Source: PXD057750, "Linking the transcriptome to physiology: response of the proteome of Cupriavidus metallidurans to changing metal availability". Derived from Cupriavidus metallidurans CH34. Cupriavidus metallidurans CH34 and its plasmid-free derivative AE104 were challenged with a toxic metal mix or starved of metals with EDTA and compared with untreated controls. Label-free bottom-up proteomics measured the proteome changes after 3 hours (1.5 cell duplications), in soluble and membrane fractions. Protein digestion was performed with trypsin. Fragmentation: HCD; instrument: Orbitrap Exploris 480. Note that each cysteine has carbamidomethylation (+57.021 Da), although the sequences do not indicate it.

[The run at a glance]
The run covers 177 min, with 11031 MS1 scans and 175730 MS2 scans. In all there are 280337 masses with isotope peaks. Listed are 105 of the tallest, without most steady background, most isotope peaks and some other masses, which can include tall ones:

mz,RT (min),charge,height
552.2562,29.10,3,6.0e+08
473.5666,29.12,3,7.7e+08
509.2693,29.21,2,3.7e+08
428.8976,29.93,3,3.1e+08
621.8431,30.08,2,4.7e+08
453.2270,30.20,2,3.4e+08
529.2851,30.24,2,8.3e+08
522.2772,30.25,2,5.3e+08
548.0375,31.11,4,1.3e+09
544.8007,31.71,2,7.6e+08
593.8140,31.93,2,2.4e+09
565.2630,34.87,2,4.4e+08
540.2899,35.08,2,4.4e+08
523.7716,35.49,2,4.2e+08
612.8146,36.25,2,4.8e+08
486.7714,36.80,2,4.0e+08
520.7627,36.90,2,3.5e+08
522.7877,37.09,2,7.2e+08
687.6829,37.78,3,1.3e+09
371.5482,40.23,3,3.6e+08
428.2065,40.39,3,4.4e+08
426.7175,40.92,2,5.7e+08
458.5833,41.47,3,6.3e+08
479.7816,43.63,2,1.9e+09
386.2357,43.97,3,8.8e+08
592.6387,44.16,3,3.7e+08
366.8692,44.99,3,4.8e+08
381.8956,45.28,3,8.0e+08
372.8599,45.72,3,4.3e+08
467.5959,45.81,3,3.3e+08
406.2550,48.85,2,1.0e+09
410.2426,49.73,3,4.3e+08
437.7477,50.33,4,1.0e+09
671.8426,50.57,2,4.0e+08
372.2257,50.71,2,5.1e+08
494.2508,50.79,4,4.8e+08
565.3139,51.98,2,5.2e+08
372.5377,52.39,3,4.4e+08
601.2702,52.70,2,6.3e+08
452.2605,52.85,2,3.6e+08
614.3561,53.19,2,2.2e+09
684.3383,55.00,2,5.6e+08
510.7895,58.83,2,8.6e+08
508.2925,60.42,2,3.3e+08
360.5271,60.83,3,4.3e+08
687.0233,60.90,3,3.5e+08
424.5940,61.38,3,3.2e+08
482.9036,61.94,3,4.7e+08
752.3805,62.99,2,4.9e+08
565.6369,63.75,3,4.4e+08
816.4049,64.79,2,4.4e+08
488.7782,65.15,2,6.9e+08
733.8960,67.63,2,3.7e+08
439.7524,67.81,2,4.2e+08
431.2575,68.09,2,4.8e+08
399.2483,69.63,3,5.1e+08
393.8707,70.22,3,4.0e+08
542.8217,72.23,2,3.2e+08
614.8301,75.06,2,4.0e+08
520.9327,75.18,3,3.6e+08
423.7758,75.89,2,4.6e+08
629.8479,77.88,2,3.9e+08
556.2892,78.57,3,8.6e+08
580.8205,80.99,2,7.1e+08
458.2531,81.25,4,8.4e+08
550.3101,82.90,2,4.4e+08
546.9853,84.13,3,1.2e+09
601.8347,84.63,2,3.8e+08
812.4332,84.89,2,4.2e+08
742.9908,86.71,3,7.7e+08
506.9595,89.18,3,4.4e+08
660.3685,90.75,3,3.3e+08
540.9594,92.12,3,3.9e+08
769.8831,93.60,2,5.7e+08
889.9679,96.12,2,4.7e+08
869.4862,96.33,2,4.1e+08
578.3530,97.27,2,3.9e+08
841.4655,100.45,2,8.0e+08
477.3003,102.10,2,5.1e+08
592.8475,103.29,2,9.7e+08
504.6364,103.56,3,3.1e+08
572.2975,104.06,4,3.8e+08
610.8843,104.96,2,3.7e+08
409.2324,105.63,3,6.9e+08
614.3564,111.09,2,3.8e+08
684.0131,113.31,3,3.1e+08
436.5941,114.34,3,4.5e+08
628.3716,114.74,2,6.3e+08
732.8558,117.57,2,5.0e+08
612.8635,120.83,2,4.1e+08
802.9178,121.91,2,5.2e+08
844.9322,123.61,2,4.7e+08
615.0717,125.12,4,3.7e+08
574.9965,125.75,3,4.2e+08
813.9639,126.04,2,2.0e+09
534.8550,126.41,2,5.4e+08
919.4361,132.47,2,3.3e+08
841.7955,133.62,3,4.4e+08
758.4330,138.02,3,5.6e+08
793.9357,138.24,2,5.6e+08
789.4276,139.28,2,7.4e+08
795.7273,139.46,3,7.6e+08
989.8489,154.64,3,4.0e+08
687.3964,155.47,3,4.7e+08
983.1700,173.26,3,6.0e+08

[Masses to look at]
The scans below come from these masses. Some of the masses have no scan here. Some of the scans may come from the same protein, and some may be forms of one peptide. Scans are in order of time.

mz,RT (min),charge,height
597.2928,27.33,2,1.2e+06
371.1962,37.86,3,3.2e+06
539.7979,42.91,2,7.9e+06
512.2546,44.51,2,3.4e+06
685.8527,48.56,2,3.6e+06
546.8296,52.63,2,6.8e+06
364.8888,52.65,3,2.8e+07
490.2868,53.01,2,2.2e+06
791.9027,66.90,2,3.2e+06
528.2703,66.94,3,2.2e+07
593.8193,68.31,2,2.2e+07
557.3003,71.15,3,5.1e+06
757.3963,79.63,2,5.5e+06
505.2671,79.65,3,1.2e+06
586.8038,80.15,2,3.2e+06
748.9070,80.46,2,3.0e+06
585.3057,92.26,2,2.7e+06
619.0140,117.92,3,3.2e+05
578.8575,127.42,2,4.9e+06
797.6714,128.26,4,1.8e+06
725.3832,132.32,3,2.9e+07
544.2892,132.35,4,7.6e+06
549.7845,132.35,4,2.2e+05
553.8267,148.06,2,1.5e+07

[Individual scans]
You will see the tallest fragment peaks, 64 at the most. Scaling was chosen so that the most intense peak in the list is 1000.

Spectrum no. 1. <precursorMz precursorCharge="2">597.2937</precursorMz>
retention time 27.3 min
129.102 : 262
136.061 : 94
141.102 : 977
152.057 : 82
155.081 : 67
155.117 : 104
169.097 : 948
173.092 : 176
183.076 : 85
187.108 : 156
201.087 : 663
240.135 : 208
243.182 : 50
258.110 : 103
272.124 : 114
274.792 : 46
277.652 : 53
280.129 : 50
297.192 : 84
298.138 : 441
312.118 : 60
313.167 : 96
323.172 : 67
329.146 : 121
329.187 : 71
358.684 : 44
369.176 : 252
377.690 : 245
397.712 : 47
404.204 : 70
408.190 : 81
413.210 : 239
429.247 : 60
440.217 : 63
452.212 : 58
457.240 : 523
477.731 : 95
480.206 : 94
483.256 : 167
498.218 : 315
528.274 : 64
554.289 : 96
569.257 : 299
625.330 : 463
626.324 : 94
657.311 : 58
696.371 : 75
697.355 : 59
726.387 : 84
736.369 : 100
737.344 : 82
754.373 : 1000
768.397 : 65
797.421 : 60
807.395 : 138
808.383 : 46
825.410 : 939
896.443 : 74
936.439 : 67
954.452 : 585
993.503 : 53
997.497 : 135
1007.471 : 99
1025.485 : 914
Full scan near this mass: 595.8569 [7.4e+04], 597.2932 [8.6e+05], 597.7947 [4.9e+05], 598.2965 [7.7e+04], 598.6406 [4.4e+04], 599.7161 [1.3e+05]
Best candidate: APEAEIGAHLGE
Match probability: 65%
Protein: Tetratricopeptide TPR_2 repeat protein (Rmet_0292, Q1LRP8), if the peptide is right
Peak identities: 141.102 is a2 | 169.097 is b2 | 825.410 is y8 | 1025.485 is y10 | 201.087 is internal-EA | 298.138 is b3 | 498.218 is b5 | 369.176 is b4 | 413.210 is y8++ | 173.092 is internal-EA-CO | 807.395 is y8-H2O | 1007.471 is y10-H2O | 480.206 is b5-H2O | 183.076 is internal-EA-H2O | 696.371 is y7 | 896.443 is y9 | 404.204 is y8-H2O++ | 280.129 is b3-H2O

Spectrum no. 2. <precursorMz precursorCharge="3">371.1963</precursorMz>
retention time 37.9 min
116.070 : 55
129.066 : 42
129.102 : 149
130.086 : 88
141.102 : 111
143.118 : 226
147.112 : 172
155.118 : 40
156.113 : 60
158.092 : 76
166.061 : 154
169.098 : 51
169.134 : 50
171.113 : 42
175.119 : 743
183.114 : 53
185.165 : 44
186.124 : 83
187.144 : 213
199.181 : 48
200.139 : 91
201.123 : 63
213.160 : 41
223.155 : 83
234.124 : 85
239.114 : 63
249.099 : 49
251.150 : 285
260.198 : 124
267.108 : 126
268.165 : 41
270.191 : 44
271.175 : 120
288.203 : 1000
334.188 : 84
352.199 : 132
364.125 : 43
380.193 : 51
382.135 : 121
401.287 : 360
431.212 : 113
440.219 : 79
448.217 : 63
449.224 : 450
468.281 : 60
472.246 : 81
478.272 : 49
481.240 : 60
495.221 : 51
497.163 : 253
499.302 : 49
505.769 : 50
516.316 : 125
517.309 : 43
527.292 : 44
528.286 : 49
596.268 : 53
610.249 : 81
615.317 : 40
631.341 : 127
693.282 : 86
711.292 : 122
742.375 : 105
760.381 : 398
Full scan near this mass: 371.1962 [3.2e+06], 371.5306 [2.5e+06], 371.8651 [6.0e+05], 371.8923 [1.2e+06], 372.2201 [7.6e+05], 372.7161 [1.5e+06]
Best candidate: TLHEDDLIR
Match probability: 99%
Protein: Response regulator, OmpR-family (Rmet_4162, Q1LFP7)
Peak identities: 288.203 is y2 | 175.119 is y1 | 449.224 is y7++ | 760.381 is y6 | 401.287 is y3 | 251.150 is internal-LH | 497.163 is internal-HEDD | 187.144 is a2 | 352.199 is b3 | 631.341 is y5 | 267.108 is internal-HE | 516.316 is y4 | 711.292 is b6 | 382.135 is internal-HED | 271.175 is y2-NH3 | 742.375 is y6-H2O | 693.282 is b6-H2O | 334.188 is b3-H2O | 223.155 is internal-LH-CO | 440.219 is y7-H2O++ | 158.092 is y1-NH3 | 239.114 is internal-HE-CO | 481.240 is b4 | 596.268 is b5 | 495.221 is internal-LHED | 380.193 is internal-LHE | 505.769 is y8++ | 249.099 is internal-HE-H2O | 270.191 is y2-H2O | 364.125 is internal-HED-H2O

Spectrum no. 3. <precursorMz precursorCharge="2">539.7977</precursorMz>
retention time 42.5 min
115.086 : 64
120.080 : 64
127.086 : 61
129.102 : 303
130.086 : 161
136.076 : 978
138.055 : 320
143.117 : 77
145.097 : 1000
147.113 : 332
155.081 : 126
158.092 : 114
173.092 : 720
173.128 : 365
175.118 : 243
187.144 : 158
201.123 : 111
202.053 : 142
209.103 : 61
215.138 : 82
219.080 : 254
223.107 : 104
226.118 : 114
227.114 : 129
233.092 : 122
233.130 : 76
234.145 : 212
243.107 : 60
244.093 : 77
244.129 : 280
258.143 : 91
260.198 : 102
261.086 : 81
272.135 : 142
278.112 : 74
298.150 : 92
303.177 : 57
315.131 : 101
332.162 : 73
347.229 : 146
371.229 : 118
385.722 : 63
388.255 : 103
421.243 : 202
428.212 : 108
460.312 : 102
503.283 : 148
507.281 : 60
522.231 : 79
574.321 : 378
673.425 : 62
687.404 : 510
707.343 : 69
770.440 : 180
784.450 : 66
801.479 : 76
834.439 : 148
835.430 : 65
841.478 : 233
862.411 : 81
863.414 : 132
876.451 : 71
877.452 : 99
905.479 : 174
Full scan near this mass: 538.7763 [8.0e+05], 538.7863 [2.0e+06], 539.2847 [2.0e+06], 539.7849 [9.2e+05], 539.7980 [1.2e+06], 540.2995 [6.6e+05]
Best candidate: YNQNVLLSK
Match probability: 99%
Protein: Tetratricopeptide TPR_2 repeat protein (Rmet_0292, Q1LRP8)
Peak identities: 136.076 is imm Y | 147.113 is y1 | 129.102 is y1-H2O | 234.145 is y2 | 130.086 is y1-NH3 | 347.229 is y3 | 460.312 is y4 | 261.086 is b2-NH3 | 801.479 is y7 | 278.112 is b2 | 784.450 is y7-NH3 | 673.425 is y6

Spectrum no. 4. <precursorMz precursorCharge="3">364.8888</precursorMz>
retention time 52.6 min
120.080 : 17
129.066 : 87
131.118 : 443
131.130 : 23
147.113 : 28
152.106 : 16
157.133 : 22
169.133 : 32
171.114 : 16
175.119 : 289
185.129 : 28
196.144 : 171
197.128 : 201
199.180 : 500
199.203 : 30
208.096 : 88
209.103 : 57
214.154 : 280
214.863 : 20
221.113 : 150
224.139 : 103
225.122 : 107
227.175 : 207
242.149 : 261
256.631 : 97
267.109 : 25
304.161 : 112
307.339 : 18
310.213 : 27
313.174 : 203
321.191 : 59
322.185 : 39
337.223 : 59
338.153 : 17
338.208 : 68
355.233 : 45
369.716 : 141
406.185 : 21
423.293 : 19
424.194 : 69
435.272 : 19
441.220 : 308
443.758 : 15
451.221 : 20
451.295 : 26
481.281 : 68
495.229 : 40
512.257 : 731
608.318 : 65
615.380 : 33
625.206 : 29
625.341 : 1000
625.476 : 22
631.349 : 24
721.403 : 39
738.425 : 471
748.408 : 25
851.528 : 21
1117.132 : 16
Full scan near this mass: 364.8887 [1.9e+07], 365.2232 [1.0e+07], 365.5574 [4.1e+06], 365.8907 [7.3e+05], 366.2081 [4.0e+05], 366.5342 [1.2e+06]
Best candidate: LQIILAHER
Match probability: 95%
Protein: Cell division topological specificity factor (minE, Q1LSF7)
Peak identities: 625.341 is y5 | 512.257 is y4 | 199.180 is internal-II-CO | 738.425 is y6 | 441.220 is y3 | 175.119 is y1 | 214.154 is a2 | 242.149 is b2 | 227.175 is internal-II | 313.174 is y5++ | 221.113 is y3++ | 369.716 is y6++ | 304.161 is y2 | 225.122 is b2-NH3 | 224.139 is b2-H2O | 256.631 is y4++ | 424.194 is y3-NH3 | 338.208 is b3-NH3 | 481.281 is y8-H2O++ | 608.318 is y5-NH3 | 337.223 is b3-H2O | 209.103 is internal-AH | 355.233 is b3 | 495.229 is y4-NH3 | 322.185 is internal-LAH | 721.403 is y6-NH3 | 185.129 is internal-LA | 451.295 is b4-NH3 | 267.109 is internal-HE | 157.133 is internal-LA-CO | 435.272 is internal-ILAH

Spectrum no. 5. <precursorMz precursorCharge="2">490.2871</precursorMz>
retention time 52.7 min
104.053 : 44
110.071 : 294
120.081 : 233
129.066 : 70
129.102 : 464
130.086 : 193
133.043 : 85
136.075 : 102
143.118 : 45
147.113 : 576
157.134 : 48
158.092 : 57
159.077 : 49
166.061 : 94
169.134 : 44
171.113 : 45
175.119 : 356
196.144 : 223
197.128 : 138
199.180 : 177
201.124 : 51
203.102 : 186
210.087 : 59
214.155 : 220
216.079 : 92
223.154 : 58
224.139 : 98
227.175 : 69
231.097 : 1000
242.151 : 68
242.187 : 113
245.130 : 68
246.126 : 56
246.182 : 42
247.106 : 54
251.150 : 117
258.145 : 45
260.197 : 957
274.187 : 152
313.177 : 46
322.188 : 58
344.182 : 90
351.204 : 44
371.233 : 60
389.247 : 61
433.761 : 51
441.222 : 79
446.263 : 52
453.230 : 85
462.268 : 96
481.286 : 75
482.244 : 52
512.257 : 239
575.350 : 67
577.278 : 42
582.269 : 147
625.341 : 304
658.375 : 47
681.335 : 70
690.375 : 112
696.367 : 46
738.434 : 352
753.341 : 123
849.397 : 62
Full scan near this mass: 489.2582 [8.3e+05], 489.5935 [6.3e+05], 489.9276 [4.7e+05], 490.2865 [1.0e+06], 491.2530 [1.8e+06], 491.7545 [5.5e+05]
Against scan 4, this peptide measures about 113.08 Da lighter. The peaks in common include scan 4's y1, y3, y4, y5, y5++ and y6. Shifted by that mass: scan 4's b3 to 242.151 (b2 here).
Best candidate: QIILAHER
Match probability: 99%
Protein: Cell division topological specificity factor (minE, Q1LSF7)
Peak identities: 175.119 is y1 | 738.434 is y6 | 625.341 is y5 | 110.071 is imm H | 512.257 is y4 | 214.155 is a2 | 224.139 is b2-H2O | 441.222 is y3 | 481.286 is p-H2O++ | 242.151 is b2 | 322.188 is internal-LAH | 158.092 is y1-NH3 | 313.177 is y5++

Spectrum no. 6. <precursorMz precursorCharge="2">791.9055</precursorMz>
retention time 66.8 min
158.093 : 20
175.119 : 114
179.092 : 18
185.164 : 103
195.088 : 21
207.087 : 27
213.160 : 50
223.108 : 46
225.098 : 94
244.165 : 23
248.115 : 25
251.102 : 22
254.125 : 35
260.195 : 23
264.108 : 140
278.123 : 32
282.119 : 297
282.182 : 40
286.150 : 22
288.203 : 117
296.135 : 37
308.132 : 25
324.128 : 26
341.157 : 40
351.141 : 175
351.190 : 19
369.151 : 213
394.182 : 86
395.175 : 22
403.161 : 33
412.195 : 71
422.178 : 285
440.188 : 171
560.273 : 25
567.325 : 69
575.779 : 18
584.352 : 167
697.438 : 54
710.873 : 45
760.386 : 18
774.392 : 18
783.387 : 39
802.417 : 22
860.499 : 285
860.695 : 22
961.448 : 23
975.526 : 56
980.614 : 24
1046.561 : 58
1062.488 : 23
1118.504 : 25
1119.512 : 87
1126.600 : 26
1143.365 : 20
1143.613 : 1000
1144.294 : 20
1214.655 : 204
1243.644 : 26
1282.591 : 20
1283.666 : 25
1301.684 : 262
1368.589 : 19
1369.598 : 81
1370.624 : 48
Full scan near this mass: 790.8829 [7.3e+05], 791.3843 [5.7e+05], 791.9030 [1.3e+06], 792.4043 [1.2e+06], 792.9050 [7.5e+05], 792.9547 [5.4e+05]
Best candidate: SGHSAPADYLPALQR
Match probability: 99%
Protein: Cell division topological specificity factor (minE, Q1LSF7)
Peak identities: 1143.613 is y10 | 282.119 is b3 | 422.178 is b5-H2O | 860.499 is y7 | 1301.684 is y12 | 369.151 is b4 | 1214.655 is y11 | 351.141 is b4-H2O | 440.188 is b5 | 584.352 is y5 | 264.108 is b3-H2O | 175.119 is y1 | 225.098 is internal-HS | 412.195 is a5 | 567.325 is y5-NH3 | 1046.561 is y9 | 975.526 is y8 | 697.438 is y6 | 710.873 is y13-H2O++ | 341.157 is a4 | 282.182 is internal-LPA | 783.387 is p-NH3++ | 296.135 is internal-HSA | 254.125 is a3 | 278.123 is internal-HSA-H2O | 207.087 is internal-HS-H2O | 1283.666 is y12-H2O | 560.273 is internal-PADYL | 286.150 is y2-NH3 | 195.088 is internal-GH | 158.093 is y1-NH3

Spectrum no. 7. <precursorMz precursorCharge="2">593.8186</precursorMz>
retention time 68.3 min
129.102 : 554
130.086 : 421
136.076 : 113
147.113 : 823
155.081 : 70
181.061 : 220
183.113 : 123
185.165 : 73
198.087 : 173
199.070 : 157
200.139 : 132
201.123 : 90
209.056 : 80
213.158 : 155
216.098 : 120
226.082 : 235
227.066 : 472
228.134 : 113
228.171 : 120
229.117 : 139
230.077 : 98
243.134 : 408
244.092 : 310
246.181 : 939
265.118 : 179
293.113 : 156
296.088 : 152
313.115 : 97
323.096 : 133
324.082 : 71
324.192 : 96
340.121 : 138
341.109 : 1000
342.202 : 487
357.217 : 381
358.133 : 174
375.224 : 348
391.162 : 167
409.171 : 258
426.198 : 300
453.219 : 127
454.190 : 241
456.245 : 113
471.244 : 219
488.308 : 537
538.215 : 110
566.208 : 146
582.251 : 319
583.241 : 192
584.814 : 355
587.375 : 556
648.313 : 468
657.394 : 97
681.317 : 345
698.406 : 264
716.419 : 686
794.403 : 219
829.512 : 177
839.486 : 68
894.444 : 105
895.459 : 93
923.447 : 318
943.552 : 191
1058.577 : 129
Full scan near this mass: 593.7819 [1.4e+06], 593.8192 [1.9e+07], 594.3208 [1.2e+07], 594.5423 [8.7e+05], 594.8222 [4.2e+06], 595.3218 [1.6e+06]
Best candidate: QDNLEVLEVK
Match probability: 99%
Protein: Cell division topological specificity factor (minE, Q1LSF7)
Peak identities: 341.109 is b3-NH3 | 246.181 is y2 | 147.113 is y1 | 716.419 is y6 | 587.375 is y5 | 129.102 is y1-H2O | 488.308 is y4 | 342.202 is internal-LEV | 227.066 is b2-NH3 | 130.086 is y1-NH3 | 243.134 is internal-LE | 357.217 is y3-H2O | 584.814 is p-H2O++ | 375.224 is y3 | 681.317 is b6-H2O | 582.251 is b5-H2O | 923.447 is b8-H2O | 244.092 is b2 | 698.406 is y6-H2O | 454.190 is b4-NH3 | 226.082 is b2-H2O | 794.403 is b7-H2O | 471.244 is internal-EVLE | 583.241 is b5-NH3 | 943.552 is y8 | 829.512 is y7 | 358.133 is b3 | 213.158 is internal-VL | 229.117 is internal-EV | 340.121 is b3-H2O | 200.139 is internal-NL-CO | 1058.577 is y9 | 216.098 is a2 | 228.171 is y2-H2O | 228.134 is internal-NL | 456.245 is internal-NLEV | 230.077 is internal-DN | 324.192 is internal-LEV-H2O | 201.123 is internal-EV-CO | 185.165 is internal-VL-CO

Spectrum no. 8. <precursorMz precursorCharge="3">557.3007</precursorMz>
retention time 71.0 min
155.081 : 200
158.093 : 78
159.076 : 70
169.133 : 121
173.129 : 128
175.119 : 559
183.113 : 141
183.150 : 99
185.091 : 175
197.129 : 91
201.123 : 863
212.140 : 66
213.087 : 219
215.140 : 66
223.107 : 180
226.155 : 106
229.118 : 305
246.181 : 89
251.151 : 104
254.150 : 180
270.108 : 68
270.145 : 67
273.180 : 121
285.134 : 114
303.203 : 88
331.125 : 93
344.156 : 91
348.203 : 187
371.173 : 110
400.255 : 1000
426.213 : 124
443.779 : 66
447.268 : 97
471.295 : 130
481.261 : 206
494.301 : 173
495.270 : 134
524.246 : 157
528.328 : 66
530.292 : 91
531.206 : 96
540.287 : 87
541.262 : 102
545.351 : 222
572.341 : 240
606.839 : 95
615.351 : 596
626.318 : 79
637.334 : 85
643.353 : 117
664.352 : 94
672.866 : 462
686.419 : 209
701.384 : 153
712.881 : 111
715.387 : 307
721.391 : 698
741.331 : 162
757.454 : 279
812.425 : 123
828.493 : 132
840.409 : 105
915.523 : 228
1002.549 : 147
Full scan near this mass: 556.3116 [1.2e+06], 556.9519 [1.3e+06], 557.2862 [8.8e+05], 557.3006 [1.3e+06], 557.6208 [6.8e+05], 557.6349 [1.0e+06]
Best candidate: VEPDNQTLIDTLRR
Match probability: 99%
Protein: Tetratricopeptide TPR_2 repeat protein (Rmet_0292, Q1LRP8)
Peak identities: 201.123 is a2 | 721.391 is y12++ | 615.351 is y10++ | 175.119 is y1 | 672.866 is y11++ | 229.118 is b2 | 545.351 is y4 | 481.261 is y12+++ | 494.301 is y8++ | 273.180 is y4++ | 643.353 is y5-NH3 | 712.881 is y12-NH3++ | 606.839 is y10-NH3++ | 664.352 is y11-NH3++ | 344.156 is internal-NQT | 158.093 is y1-NH3 | 443.779 is y7++ | 528.328 is y4-NH3

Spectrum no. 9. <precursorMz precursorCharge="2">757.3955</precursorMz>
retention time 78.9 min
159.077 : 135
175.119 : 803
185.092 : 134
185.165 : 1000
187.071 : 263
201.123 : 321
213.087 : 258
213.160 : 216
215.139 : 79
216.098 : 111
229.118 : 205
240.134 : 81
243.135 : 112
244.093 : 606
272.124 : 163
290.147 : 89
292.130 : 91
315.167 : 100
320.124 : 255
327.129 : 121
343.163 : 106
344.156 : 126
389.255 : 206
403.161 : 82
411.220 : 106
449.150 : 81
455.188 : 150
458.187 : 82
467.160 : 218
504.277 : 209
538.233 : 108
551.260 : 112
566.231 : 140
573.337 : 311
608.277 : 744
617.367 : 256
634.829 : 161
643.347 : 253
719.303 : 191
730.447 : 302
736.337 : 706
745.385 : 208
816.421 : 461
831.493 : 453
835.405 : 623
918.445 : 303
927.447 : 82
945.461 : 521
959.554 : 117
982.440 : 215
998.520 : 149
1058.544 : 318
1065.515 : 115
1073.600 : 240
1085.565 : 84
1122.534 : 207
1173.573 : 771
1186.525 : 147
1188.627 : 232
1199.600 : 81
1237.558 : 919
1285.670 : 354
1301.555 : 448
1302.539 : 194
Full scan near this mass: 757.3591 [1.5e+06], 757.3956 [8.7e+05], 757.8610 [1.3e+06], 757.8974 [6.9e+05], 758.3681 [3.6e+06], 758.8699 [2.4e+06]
Relative to scan 8, this peptide measures about 156.10 Da lighter. Recurring here: that scan's b2 and y1. Shifted by that mass, divided by the ion's charge: that scan's y4 to 389.255 (y3 here), y12++ to 643.347 (y11++ here).
Best candidate: VEPDNQTLIDTLR
Match probability: 99%
Protein: Tetratricopeptide TPR_2 repeat protein (Rmet_0292, Q1LRP8)
Peak identities: 175.119 is y1 | 831.493 is y7 | 1285.670 is y11 | 201.123 is a2 | 730.447 is y6 | 617.367 is y5 | 643.347 is y11++ | 1073.600 is y9 | 1188.627 is y10 | 504.277 is y4 | 389.255 is y3 | 229.118 is b2 | 634.829 is y11-NH3++ | 455.188 is internal-PDNQ | 344.156 is internal-NQT | 327.129 is internal-PDN | 959.554 is y8

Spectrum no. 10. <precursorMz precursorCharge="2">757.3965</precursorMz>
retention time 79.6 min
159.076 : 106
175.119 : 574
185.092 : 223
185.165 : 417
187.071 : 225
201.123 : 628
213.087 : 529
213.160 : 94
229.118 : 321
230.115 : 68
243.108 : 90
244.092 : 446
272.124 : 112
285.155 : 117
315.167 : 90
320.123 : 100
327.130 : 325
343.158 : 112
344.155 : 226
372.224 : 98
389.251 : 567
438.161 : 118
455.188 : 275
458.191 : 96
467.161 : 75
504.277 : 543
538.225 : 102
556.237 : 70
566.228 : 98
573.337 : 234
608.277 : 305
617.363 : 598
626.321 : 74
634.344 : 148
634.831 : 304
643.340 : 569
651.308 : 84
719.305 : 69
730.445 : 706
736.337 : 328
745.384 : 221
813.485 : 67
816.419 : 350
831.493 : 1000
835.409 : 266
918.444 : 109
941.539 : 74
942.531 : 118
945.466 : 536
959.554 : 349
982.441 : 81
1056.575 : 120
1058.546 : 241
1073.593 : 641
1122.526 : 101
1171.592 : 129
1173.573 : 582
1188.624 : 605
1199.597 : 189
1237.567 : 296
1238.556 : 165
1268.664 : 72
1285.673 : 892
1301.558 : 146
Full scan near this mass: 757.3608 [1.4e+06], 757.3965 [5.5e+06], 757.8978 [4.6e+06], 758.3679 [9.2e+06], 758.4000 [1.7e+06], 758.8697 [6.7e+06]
Same precursor as scan 9. Recurring here: that scan's y5, y6, y7, y8, y9, y10, y11 and y11++.
Best candidate: VEPDNQTLIDTLR
Match probability: 99%
Protein: Tetratricopeptide TPR_2 repeat protein (Rmet_0292, Q1LRP8)
Peak identities: 831.493 is y7 | 1285.673 is y11 | 730.445 is y6 | 1073.593 is y9 | 201.123 is a2 | 1188.624 is y10 | 617.363 is y5 | 175.119 is y1 | 643.340 is y11++ | 389.251 is y3 | 504.277 is y4 | 213.087 is internal-PD | 959.554 is y8 | 327.130 is internal-PDN | 229.118 is b2 | 634.831 is y11-NH3++ | 455.188 is internal-PDNQ | 344.155 is internal-NQT | 185.092 is internal-PD-CO | 1171.592 is y10-NH3 | 1056.575 is y9-NH3 | 942.531 is y8-NH3 | 372.224 is y3-NH3 | 243.108 is internal-NQ | 941.539 is y8-H2O | 556.237 is internal-PDNQT | 230.115 is internal-QT | 813.485 is y7-H2O

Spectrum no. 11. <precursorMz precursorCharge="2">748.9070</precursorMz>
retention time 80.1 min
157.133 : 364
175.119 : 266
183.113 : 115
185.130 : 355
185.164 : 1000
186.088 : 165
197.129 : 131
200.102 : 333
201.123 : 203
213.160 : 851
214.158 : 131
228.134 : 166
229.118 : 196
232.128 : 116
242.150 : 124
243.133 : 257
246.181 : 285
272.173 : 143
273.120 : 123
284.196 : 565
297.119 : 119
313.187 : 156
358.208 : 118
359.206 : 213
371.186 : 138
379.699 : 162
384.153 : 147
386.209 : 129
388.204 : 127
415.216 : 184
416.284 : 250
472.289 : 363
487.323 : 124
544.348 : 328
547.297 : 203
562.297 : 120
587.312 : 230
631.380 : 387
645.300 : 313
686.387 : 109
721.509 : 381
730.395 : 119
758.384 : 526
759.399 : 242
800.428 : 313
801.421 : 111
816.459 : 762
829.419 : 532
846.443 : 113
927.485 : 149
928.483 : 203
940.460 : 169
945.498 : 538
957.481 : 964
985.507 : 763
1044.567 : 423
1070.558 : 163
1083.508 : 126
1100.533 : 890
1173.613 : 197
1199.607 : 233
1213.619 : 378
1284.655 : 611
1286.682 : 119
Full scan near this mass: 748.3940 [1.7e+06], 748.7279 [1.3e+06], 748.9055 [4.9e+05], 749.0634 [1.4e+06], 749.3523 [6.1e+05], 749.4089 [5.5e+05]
Best candidate: VIALDGQNVDLSPR
Match probability: 99%
Protein: Response regulator, OmpR-family (Rmet_4162, Q1LFP7)
Peak identities: 185.164 is a2 | 1100.533 is y10 | 213.160 is b2 | 985.507 is y9 | 1284.655 is y12 | 284.196 is b3 | 1213.619 is y11 | 472.289 is y4 | 800.428 is y7 | 175.119 is y1 | 587.312 is y5 | 359.206 is y3 | 928.483 is y8 | 415.216 is internal-VDLS | 272.173 is y2 | 1083.508 is y10-NH3 | 686.387 is y6
Another precursor seems to contribute: KMQEQLAQIEVEGQSGAGLVK (3+), giving 246.181 is y2 | 388.204 is b3 | 416.284 is y4 | 487.323 is y5 | 544.348 is y6 | 631.380 is y7 | 645.300 is b5 | 758.384 is b6 | 816.459 is y9 | 829.419 is b7 | 945.498 is y10 | 957.481 is b8 | 1044.567 is y11 | 1173.613 is y12 | 1199.607 is b10

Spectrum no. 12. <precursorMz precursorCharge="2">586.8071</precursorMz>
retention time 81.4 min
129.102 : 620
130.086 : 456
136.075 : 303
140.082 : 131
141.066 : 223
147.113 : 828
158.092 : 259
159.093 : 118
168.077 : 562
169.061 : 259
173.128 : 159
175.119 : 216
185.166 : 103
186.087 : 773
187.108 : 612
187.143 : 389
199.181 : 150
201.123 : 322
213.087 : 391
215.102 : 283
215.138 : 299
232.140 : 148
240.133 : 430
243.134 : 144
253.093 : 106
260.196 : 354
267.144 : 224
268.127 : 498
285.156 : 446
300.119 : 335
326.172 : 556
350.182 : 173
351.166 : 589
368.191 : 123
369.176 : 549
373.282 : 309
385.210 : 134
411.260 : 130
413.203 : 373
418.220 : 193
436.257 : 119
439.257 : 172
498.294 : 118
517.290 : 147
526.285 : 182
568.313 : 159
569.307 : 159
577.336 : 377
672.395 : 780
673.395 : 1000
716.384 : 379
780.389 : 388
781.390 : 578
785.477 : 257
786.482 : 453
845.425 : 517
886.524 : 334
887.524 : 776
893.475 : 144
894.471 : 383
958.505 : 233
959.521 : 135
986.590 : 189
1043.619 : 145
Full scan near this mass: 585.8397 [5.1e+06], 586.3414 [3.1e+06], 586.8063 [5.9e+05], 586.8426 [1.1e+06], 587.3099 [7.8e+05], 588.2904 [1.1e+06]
Best candidate: DVIEQAVWGR
Match probability: 99%
Protein: Response regulator, OmpR-family (Rmet_4162, Q1LFP7)
Peak identities: 187.108 is a2 | 845.425 is y7 | 716.384 is y6 | 215.102 is b2 | 158.092 is y1-NH3 | 958.505 is y8 | 175.119 is y1 | 418.220 is y3 | 350.182 is y6-NH3++ | 232.140 is y2 | 517.290 is y4 | 159.093 is imm W
Another precursor seems to contribute: QGVTLSPDLIK (2+), giving 147.113 is y1 | 186.087 is b2 | 260.196 is y2 | 285.156 is b3 | 373.282 is y3 | 672.395 is y6 | 785.477 is y7 | 886.524 is y8

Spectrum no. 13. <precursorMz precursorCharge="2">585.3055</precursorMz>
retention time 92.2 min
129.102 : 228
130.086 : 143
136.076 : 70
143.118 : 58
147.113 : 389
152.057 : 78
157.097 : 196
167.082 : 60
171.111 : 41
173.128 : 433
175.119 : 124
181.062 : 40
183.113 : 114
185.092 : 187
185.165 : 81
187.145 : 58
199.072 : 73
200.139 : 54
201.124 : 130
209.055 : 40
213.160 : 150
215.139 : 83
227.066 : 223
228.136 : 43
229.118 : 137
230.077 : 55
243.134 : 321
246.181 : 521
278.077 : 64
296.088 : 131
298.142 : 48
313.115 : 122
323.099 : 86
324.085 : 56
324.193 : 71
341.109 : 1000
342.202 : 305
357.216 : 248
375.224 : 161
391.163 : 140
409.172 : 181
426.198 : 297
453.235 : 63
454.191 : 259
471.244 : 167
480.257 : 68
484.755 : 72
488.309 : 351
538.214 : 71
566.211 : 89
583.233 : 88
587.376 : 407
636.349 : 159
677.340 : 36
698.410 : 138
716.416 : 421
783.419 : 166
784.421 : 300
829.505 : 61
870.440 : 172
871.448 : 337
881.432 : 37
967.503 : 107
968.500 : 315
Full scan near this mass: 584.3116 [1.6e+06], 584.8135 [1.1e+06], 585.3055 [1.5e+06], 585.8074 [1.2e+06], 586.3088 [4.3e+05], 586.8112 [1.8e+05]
Relative to scan 7, this peptide measures about 17.03 Da lighter. Recurring here: that scan's y1, y2, y3, y4, y5, y6 and y7. Shifted by that mass: scan 7's b2 to 227.066, b3 to 341.109.
Best candidate: (pyro)-QDNLEVLEVK
Match probability: 99%
Protein: Cell division topological specificity factor (minE, Q1LSF7)
Peak identities: 341.109 is b3 | 246.181 is y2 | 716.416 is y6 | 587.376 is y5 | 147.113 is y1 | 488.309 is y4 | 243.134 is internal-LE | 342.202 is internal-LEV | 426.198 is a4 | 454.191 is b4 | 357.216 is y3-H2O | 129.102 is y1-H2O | 227.066 is b2 | 471.244 is internal-EVLE | 375.224 is y3 | 213.160 is internal-VL | 130.086 is y1-NH3 | 698.410 is y6-H2O | 229.118 is internal-EV | 201.124 is internal-EV-CO | 313.115 is a3 | 566.211 is b5-NH3 | 583.233 is b5 | 323.099 is b3-H2O | 215.139 is internal-LE-CO | 185.165 is internal-VL-CO | 199.072 is a2 | 324.193 is internal-LEV-H2O | 829.505 is y7 | 324.085 is b3-NH3 | 230.077 is internal-DN | 200.139 is internal-NL-CO | 228.136 is internal-NL | 209.055 is b2-H2O

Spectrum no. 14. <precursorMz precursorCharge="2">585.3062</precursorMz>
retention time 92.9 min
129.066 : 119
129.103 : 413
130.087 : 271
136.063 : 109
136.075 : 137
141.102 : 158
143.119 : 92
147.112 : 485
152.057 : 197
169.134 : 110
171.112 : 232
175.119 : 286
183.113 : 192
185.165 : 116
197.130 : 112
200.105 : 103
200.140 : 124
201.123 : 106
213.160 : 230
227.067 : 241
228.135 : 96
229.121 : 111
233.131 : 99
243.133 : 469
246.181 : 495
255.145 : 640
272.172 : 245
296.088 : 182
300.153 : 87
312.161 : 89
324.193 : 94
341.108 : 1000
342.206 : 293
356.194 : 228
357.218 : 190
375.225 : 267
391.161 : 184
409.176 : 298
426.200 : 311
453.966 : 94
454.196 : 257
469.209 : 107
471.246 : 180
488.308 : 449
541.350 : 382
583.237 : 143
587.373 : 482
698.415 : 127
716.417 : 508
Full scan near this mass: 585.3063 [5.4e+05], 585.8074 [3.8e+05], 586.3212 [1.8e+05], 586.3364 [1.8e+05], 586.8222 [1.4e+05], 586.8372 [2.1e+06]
The same precursor as scan 13. Shared peaks include that scan's b4, b5, y1, y2, y3, y4, y5 and y6.
Best candidate: (pyro)-QDNLEVLEVK
Match probability: 99%
Protein: Cell division topological specificity factor (minE, Q1LSF7)
Peak identities: 341.108 is b3 | 716.417 is y6 | 246.181 is y2 | 147.112 is y1 | 587.373 is y5 | 243.133 is internal-LE | 488.308 is y4 | 129.103 is y1-H2O | 426.200 is a4 | 130.087 is y1-NH3 | 375.225 is y3 | 454.196 is b4 | 227.067 is b2 | 213.160 is internal-VL | 357.218 is y3-H2O | 471.246 is internal-EVLE | 583.237 is b5 | 698.415 is y6-H2O | 200.140 is internal-NL-CO | 185.165 is internal-VL-CO | 228.135 is internal-NL

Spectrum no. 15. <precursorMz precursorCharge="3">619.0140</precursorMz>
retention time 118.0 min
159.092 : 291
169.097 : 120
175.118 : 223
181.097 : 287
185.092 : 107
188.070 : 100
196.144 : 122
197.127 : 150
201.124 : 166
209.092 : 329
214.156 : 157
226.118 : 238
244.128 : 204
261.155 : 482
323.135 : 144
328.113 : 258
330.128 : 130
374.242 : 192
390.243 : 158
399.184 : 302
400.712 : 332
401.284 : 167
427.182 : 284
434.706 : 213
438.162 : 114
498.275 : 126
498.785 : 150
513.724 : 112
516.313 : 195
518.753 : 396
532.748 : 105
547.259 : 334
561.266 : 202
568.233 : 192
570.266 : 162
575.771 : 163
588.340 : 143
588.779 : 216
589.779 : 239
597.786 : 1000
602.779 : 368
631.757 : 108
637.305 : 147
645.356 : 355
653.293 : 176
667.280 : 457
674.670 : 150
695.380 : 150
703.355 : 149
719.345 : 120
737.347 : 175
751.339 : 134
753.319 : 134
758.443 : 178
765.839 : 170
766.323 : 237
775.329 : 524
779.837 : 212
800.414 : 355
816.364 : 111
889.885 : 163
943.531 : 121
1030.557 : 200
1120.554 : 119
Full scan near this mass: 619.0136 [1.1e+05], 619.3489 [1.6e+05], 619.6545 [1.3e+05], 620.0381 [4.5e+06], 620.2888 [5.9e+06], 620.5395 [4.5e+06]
Best candidate: not identified

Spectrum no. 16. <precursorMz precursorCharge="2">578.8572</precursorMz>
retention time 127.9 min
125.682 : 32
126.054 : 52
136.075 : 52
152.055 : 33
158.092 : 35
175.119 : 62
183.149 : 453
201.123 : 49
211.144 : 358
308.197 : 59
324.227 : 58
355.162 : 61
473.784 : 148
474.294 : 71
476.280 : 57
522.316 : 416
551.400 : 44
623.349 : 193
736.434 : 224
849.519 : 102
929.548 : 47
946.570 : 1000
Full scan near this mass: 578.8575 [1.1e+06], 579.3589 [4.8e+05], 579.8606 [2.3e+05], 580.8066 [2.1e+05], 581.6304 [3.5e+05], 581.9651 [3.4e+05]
Best candidate: LPPILFLTSR
Match probability: 99%
Protein: Response regulator, OmpR-family (Rmet_4162, Q1LFP7)
Peak identities: 946.570 is y8 | 183.149 is a2 | 522.316 is y9++ | 211.144 is b2 | 736.434 is y6 | 623.349 is y5 | 473.784 is y8++ | 849.519 is y7 | 175.119 is y1 | 308.197 is b3 | 324.227 is internal-PIL | 476.280 is y4 | 929.548 is y8-NH3 | 158.092 is y1-NH3

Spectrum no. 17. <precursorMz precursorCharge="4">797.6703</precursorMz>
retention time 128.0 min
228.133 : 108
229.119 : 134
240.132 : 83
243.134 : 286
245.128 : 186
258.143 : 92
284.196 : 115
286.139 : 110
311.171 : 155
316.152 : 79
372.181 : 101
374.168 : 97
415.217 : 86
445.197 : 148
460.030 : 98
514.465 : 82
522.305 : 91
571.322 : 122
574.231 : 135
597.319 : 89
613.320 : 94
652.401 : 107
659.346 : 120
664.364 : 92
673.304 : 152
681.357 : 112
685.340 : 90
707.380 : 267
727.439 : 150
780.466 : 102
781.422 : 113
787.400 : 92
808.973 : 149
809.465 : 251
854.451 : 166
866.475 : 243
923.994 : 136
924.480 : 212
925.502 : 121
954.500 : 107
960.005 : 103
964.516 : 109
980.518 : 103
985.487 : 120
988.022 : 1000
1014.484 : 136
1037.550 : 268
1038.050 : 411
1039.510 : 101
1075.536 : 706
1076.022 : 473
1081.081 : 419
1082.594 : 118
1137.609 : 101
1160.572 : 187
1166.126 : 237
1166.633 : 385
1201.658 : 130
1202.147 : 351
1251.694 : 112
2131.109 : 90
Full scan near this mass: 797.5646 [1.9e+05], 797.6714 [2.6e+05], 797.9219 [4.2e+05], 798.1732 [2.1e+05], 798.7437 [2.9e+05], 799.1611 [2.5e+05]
Best candidate: IEESDIVAGLSVGADDYLAKPIRPGEFVAR
Match probability: 98%
Protein: Response regulator, OmpR-family (Rmet_4162, Q1LFP7)
Peak identities: 988.022 is y18++ | 1081.081 is y20++ | 1038.050 is y19++ 13C | 1166.633 is y22++ 13C | 243.134 is b2 | 1037.550 is y19++ | 866.475 is y15++ | 1166.126 is y22++ | 311.171 is y5++ | 727.439 is y13++ | 808.973 is y14++ | 923.994 is y16++ | 574.231 is b5 | 1201.658 is y23++ | 571.322 is y10++ | 284.196 is internal-IVA | 228.133 is internal-VAG | 372.181 is b3 | 1137.609 is y21++ | 258.143 is internal-GLS | 415.217 is internal-SDIV | 240.132 is internal-GLS-H2O | 316.152 is internal-SDI

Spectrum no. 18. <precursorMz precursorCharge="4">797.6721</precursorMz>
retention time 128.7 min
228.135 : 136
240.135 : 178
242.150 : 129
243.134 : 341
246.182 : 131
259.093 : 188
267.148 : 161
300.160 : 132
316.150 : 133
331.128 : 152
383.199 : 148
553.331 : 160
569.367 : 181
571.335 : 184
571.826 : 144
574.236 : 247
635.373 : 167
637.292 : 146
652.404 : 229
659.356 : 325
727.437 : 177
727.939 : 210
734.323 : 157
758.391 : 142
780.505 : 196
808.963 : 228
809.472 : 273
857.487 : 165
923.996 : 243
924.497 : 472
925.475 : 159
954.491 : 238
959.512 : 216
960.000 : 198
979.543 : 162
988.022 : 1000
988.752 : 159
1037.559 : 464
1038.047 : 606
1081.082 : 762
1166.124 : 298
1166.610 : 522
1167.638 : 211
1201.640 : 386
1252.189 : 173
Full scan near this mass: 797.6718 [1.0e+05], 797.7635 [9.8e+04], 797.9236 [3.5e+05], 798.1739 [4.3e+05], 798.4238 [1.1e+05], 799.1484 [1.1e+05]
The same precursor as scan 17. Recurring here: scan 17's y13++, y14++, y16++, y18++, y19++, y20++, y22++ and y23++.
Best candidate: IEESDIVAGLSVGADDYLAKPIRPGEFVAR
Match probability: 90%
Protein: Response regulator, OmpR-family (Rmet_4162, Q1LFP7)
Peak identities: 988.022 is y18++ | 1081.082 is y20++ | 924.497 is y16++ 13C | 1037.559 is y19++ | 1201.640 is y23++ | 243.134 is b2 | 1166.124 is y22++ | 574.236 is b5 | 923.996 is y16++ | 808.963 is y14++ | 959.512 is y17++ | 727.939 is y13++ 13C | 259.093 is internal-EE | 571.335 is y10++ | 727.437 is y13++ | 635.373 is y11++ | 857.487 is y15-H2O++ | 758.391 is y7-NH3 | 228.135 is internal-VAG | 316.150 is internal-SDI | 242.150 is internal-AGL

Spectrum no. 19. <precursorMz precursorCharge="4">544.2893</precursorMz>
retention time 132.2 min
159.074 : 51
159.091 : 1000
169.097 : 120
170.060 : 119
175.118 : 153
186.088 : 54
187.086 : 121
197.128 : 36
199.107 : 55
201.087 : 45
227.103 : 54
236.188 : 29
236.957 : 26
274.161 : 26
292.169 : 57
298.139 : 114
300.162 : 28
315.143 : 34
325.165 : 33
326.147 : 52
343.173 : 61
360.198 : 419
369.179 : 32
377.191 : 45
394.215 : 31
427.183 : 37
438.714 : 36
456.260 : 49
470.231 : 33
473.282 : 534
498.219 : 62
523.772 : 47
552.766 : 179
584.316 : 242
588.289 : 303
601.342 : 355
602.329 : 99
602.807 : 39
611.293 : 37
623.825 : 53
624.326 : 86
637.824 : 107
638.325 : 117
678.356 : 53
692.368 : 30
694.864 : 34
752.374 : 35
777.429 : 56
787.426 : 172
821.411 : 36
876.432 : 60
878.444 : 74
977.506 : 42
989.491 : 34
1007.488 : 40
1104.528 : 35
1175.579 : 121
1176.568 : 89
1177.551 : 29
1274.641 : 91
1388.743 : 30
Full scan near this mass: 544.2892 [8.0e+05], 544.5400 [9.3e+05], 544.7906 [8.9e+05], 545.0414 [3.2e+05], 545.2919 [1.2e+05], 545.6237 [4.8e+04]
Best candidate: APEAEIGAHLGEVLWQLGQR
Match probability: 99%
Protein: Tetratricopeptide TPR_2 repeat protein (Rmet_0292, Q1LRP8)
Peak identities: 159.091 is imm W | 473.282 is y4 | 360.198 is y3 | 601.342 is y5 | 588.289 is b12++ | 584.316 is y5-NH3 | 787.426 is y6 | 175.118 is y1 | 1175.579 is b12 | 169.097 is b2 | 638.325 is b13++ 13C | 298.139 is b3 | 637.824 is b13++ | 1274.641 is b13 | 498.219 is b5 | 343.173 is y3-NH3 | 876.432 is b9 | 199.107 is internal-PE-CO | 186.088 is internal-GQ | 227.103 is internal-PE | 456.260 is y4-NH3 | 523.772 is b11++ | 201.087 is internal-EA | 611.293 is b6 | 427.183 is internal-PEAE | 438.714 is b9++ | 315.143 is internal-WQ | 989.491 is b10 | 369.179 is b4 | 394.215 is y6++

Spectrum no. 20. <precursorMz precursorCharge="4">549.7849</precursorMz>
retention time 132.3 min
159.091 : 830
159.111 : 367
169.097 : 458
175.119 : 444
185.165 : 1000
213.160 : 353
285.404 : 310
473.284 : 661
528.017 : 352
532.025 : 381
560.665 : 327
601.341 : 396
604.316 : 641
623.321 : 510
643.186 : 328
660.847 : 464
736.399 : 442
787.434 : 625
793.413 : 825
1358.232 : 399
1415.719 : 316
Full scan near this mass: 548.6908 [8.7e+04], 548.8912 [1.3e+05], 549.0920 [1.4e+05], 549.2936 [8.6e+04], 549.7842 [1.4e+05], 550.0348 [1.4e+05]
Best candidate: APEAEIGAHLGEVLWQLGQR and a sodium ion in place of a proton (+21.982 Da), position not fixed by the fragments
Match probability: 40%
Protein: Tetratricopeptide TPR_2 repeat protein (Rmet_0292, Q1LRP8), if the peptide is right
Peak identities: 185.165 is internal-VL-CO | 159.091 is imm W | 793.413 is y14++ | 473.284 is y4 | 604.316 is y10++ | 787.434 is y6 | 660.847 is y11++ | 169.097 is b2 | 175.119 is y1 | 601.341 is y5 | 532.025 is y19++++ | 213.160 is internal-VL

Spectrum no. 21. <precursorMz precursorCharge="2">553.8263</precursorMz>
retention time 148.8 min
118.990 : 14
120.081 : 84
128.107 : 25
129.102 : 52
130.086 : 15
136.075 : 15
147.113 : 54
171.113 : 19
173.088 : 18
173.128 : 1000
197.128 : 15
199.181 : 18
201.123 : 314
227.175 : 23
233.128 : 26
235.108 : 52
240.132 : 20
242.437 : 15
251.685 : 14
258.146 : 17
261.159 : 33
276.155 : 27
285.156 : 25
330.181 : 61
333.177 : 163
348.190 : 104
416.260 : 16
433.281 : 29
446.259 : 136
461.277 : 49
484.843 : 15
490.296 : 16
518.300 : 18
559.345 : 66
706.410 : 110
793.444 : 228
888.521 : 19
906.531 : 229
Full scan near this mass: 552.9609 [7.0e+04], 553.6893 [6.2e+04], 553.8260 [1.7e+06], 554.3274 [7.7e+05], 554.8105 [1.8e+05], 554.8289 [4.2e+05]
Best candidate: SILSFLLGEK
Match probability: 99%
Protein: Cell division topological specificity factor (minE, Q1LSF7)
Peak identities: 173.128 is a2 | 201.123 is b2 | 906.531 is y8 | 793.444 is y7 | 333.177 is y3 | 446.259 is y4 | 706.410 is y6 | 348.190 is internal-LSF | 120.081 is imm F | 559.345 is y5 | 330.181 is internal-LSF-H2O | 147.113 is y1 | 129.102 is y1-H2O | 235.108 is internal-SF | 461.277 is internal-ILSF | 261.159 is internal-FL | 276.155 is y2 | 227.175 is internal-IL | 171.113 is internal-LG | 888.521 is y8-H2O | 199.181 is internal-IL-CO | 258.146 is y2-H2O | 130.086 is y1-NH3

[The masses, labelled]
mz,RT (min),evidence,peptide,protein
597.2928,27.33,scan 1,APEAEIGAHLGE (uncertain),"Tetratricopeptide TPR_2 repeat protein (Q1LRP8), if the peptide is right"
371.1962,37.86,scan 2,TLHEDDLIR,"Response regulator, OmpR-family (Q1LFP7)"
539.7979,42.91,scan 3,YNQNVLLSK,Tetratricopeptide TPR_2 repeat protein (Q1LRP8)
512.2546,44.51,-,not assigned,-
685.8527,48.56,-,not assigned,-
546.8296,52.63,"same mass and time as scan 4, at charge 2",LQIILAHER,minE
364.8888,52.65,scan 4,LQIILAHER,minE
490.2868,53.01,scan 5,QIILAHER,minE
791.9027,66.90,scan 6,SGHSAPADYLPALQR,minE
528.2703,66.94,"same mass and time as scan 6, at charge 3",SGHSAPADYLPALQR,minE
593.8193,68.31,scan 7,QDNLEVLEVK,minE
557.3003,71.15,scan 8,VEPDNQTLIDTLRR,Tetratricopeptide TPR_2 repeat protein (Q1LRP8)
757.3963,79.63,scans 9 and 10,VEPDNQTLIDTLR,Tetratricopeptide TPR_2 repeat protein (Q1LRP8)
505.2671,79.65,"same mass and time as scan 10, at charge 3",VEPDNQTLIDTLR,Tetratricopeptide TPR_2 repeat protein (Q1LRP8)
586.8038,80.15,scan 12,DVIEQAVWGR,"Response regulator, OmpR-family (Q1LFP7)"
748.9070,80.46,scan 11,VIALDGQNVDLSPR,"Response regulator, OmpR-family (Q1LFP7)"
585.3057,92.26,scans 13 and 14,(pyro)-QDNLEVLEVK,minE
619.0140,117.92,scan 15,not assigned,-
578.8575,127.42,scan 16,LPPILFLTSR,"Response regulator, OmpR-family (Q1LFP7)"
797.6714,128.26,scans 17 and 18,IEESDIVAGLSVGADDYLAKPIRPGEFVAR,"Response regulator, OmpR-family (Q1LFP7)"
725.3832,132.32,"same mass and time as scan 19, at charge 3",APEAEIGAHLGEVLWQLGQR,Tetratricopeptide TPR_2 repeat protein (Q1LRP8)
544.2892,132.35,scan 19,APEAEIGAHLGEVLWQLGQR,Tetratricopeptide TPR_2 repeat protein (Q1LRP8)
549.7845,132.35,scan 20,APEAEIGAHLGEVLWQLGQR with a sodium ion in place of a proton (+21.982 Da); the site is not settled (only a guess),"Tetratricopeptide TPR_2 repeat protein (Q1LRP8), if the peptide is right"
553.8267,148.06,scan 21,SILSFLLGEK,minE

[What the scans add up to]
- Scans 2, 11, 12, 16, 17 and 18: 5 peptides of Response regulator, OmpR-family (Rmet_4162, Q1LFP7). These scans cover residues 73-112, 124-132, 144-157 and 176-185 of its 232 residues.
- Scans 3, 8, 9, 10 and 19: 4 peptides of Tetratricopeptide TPR_2 repeat protein (Rmet_0292, Q1LRP8). These scans cover residues 581-600 and 613-635 of its 635 residues. Scans 1 and 20 may belong here too.
- Scans 4, 5, 6, 7, 13, 14 and 21: 5 peptides of Cell division topological specificity factor (minE, Q1LSF7). These scans cover residues 2-11, 22-45 and 69-78 of its 84 residues.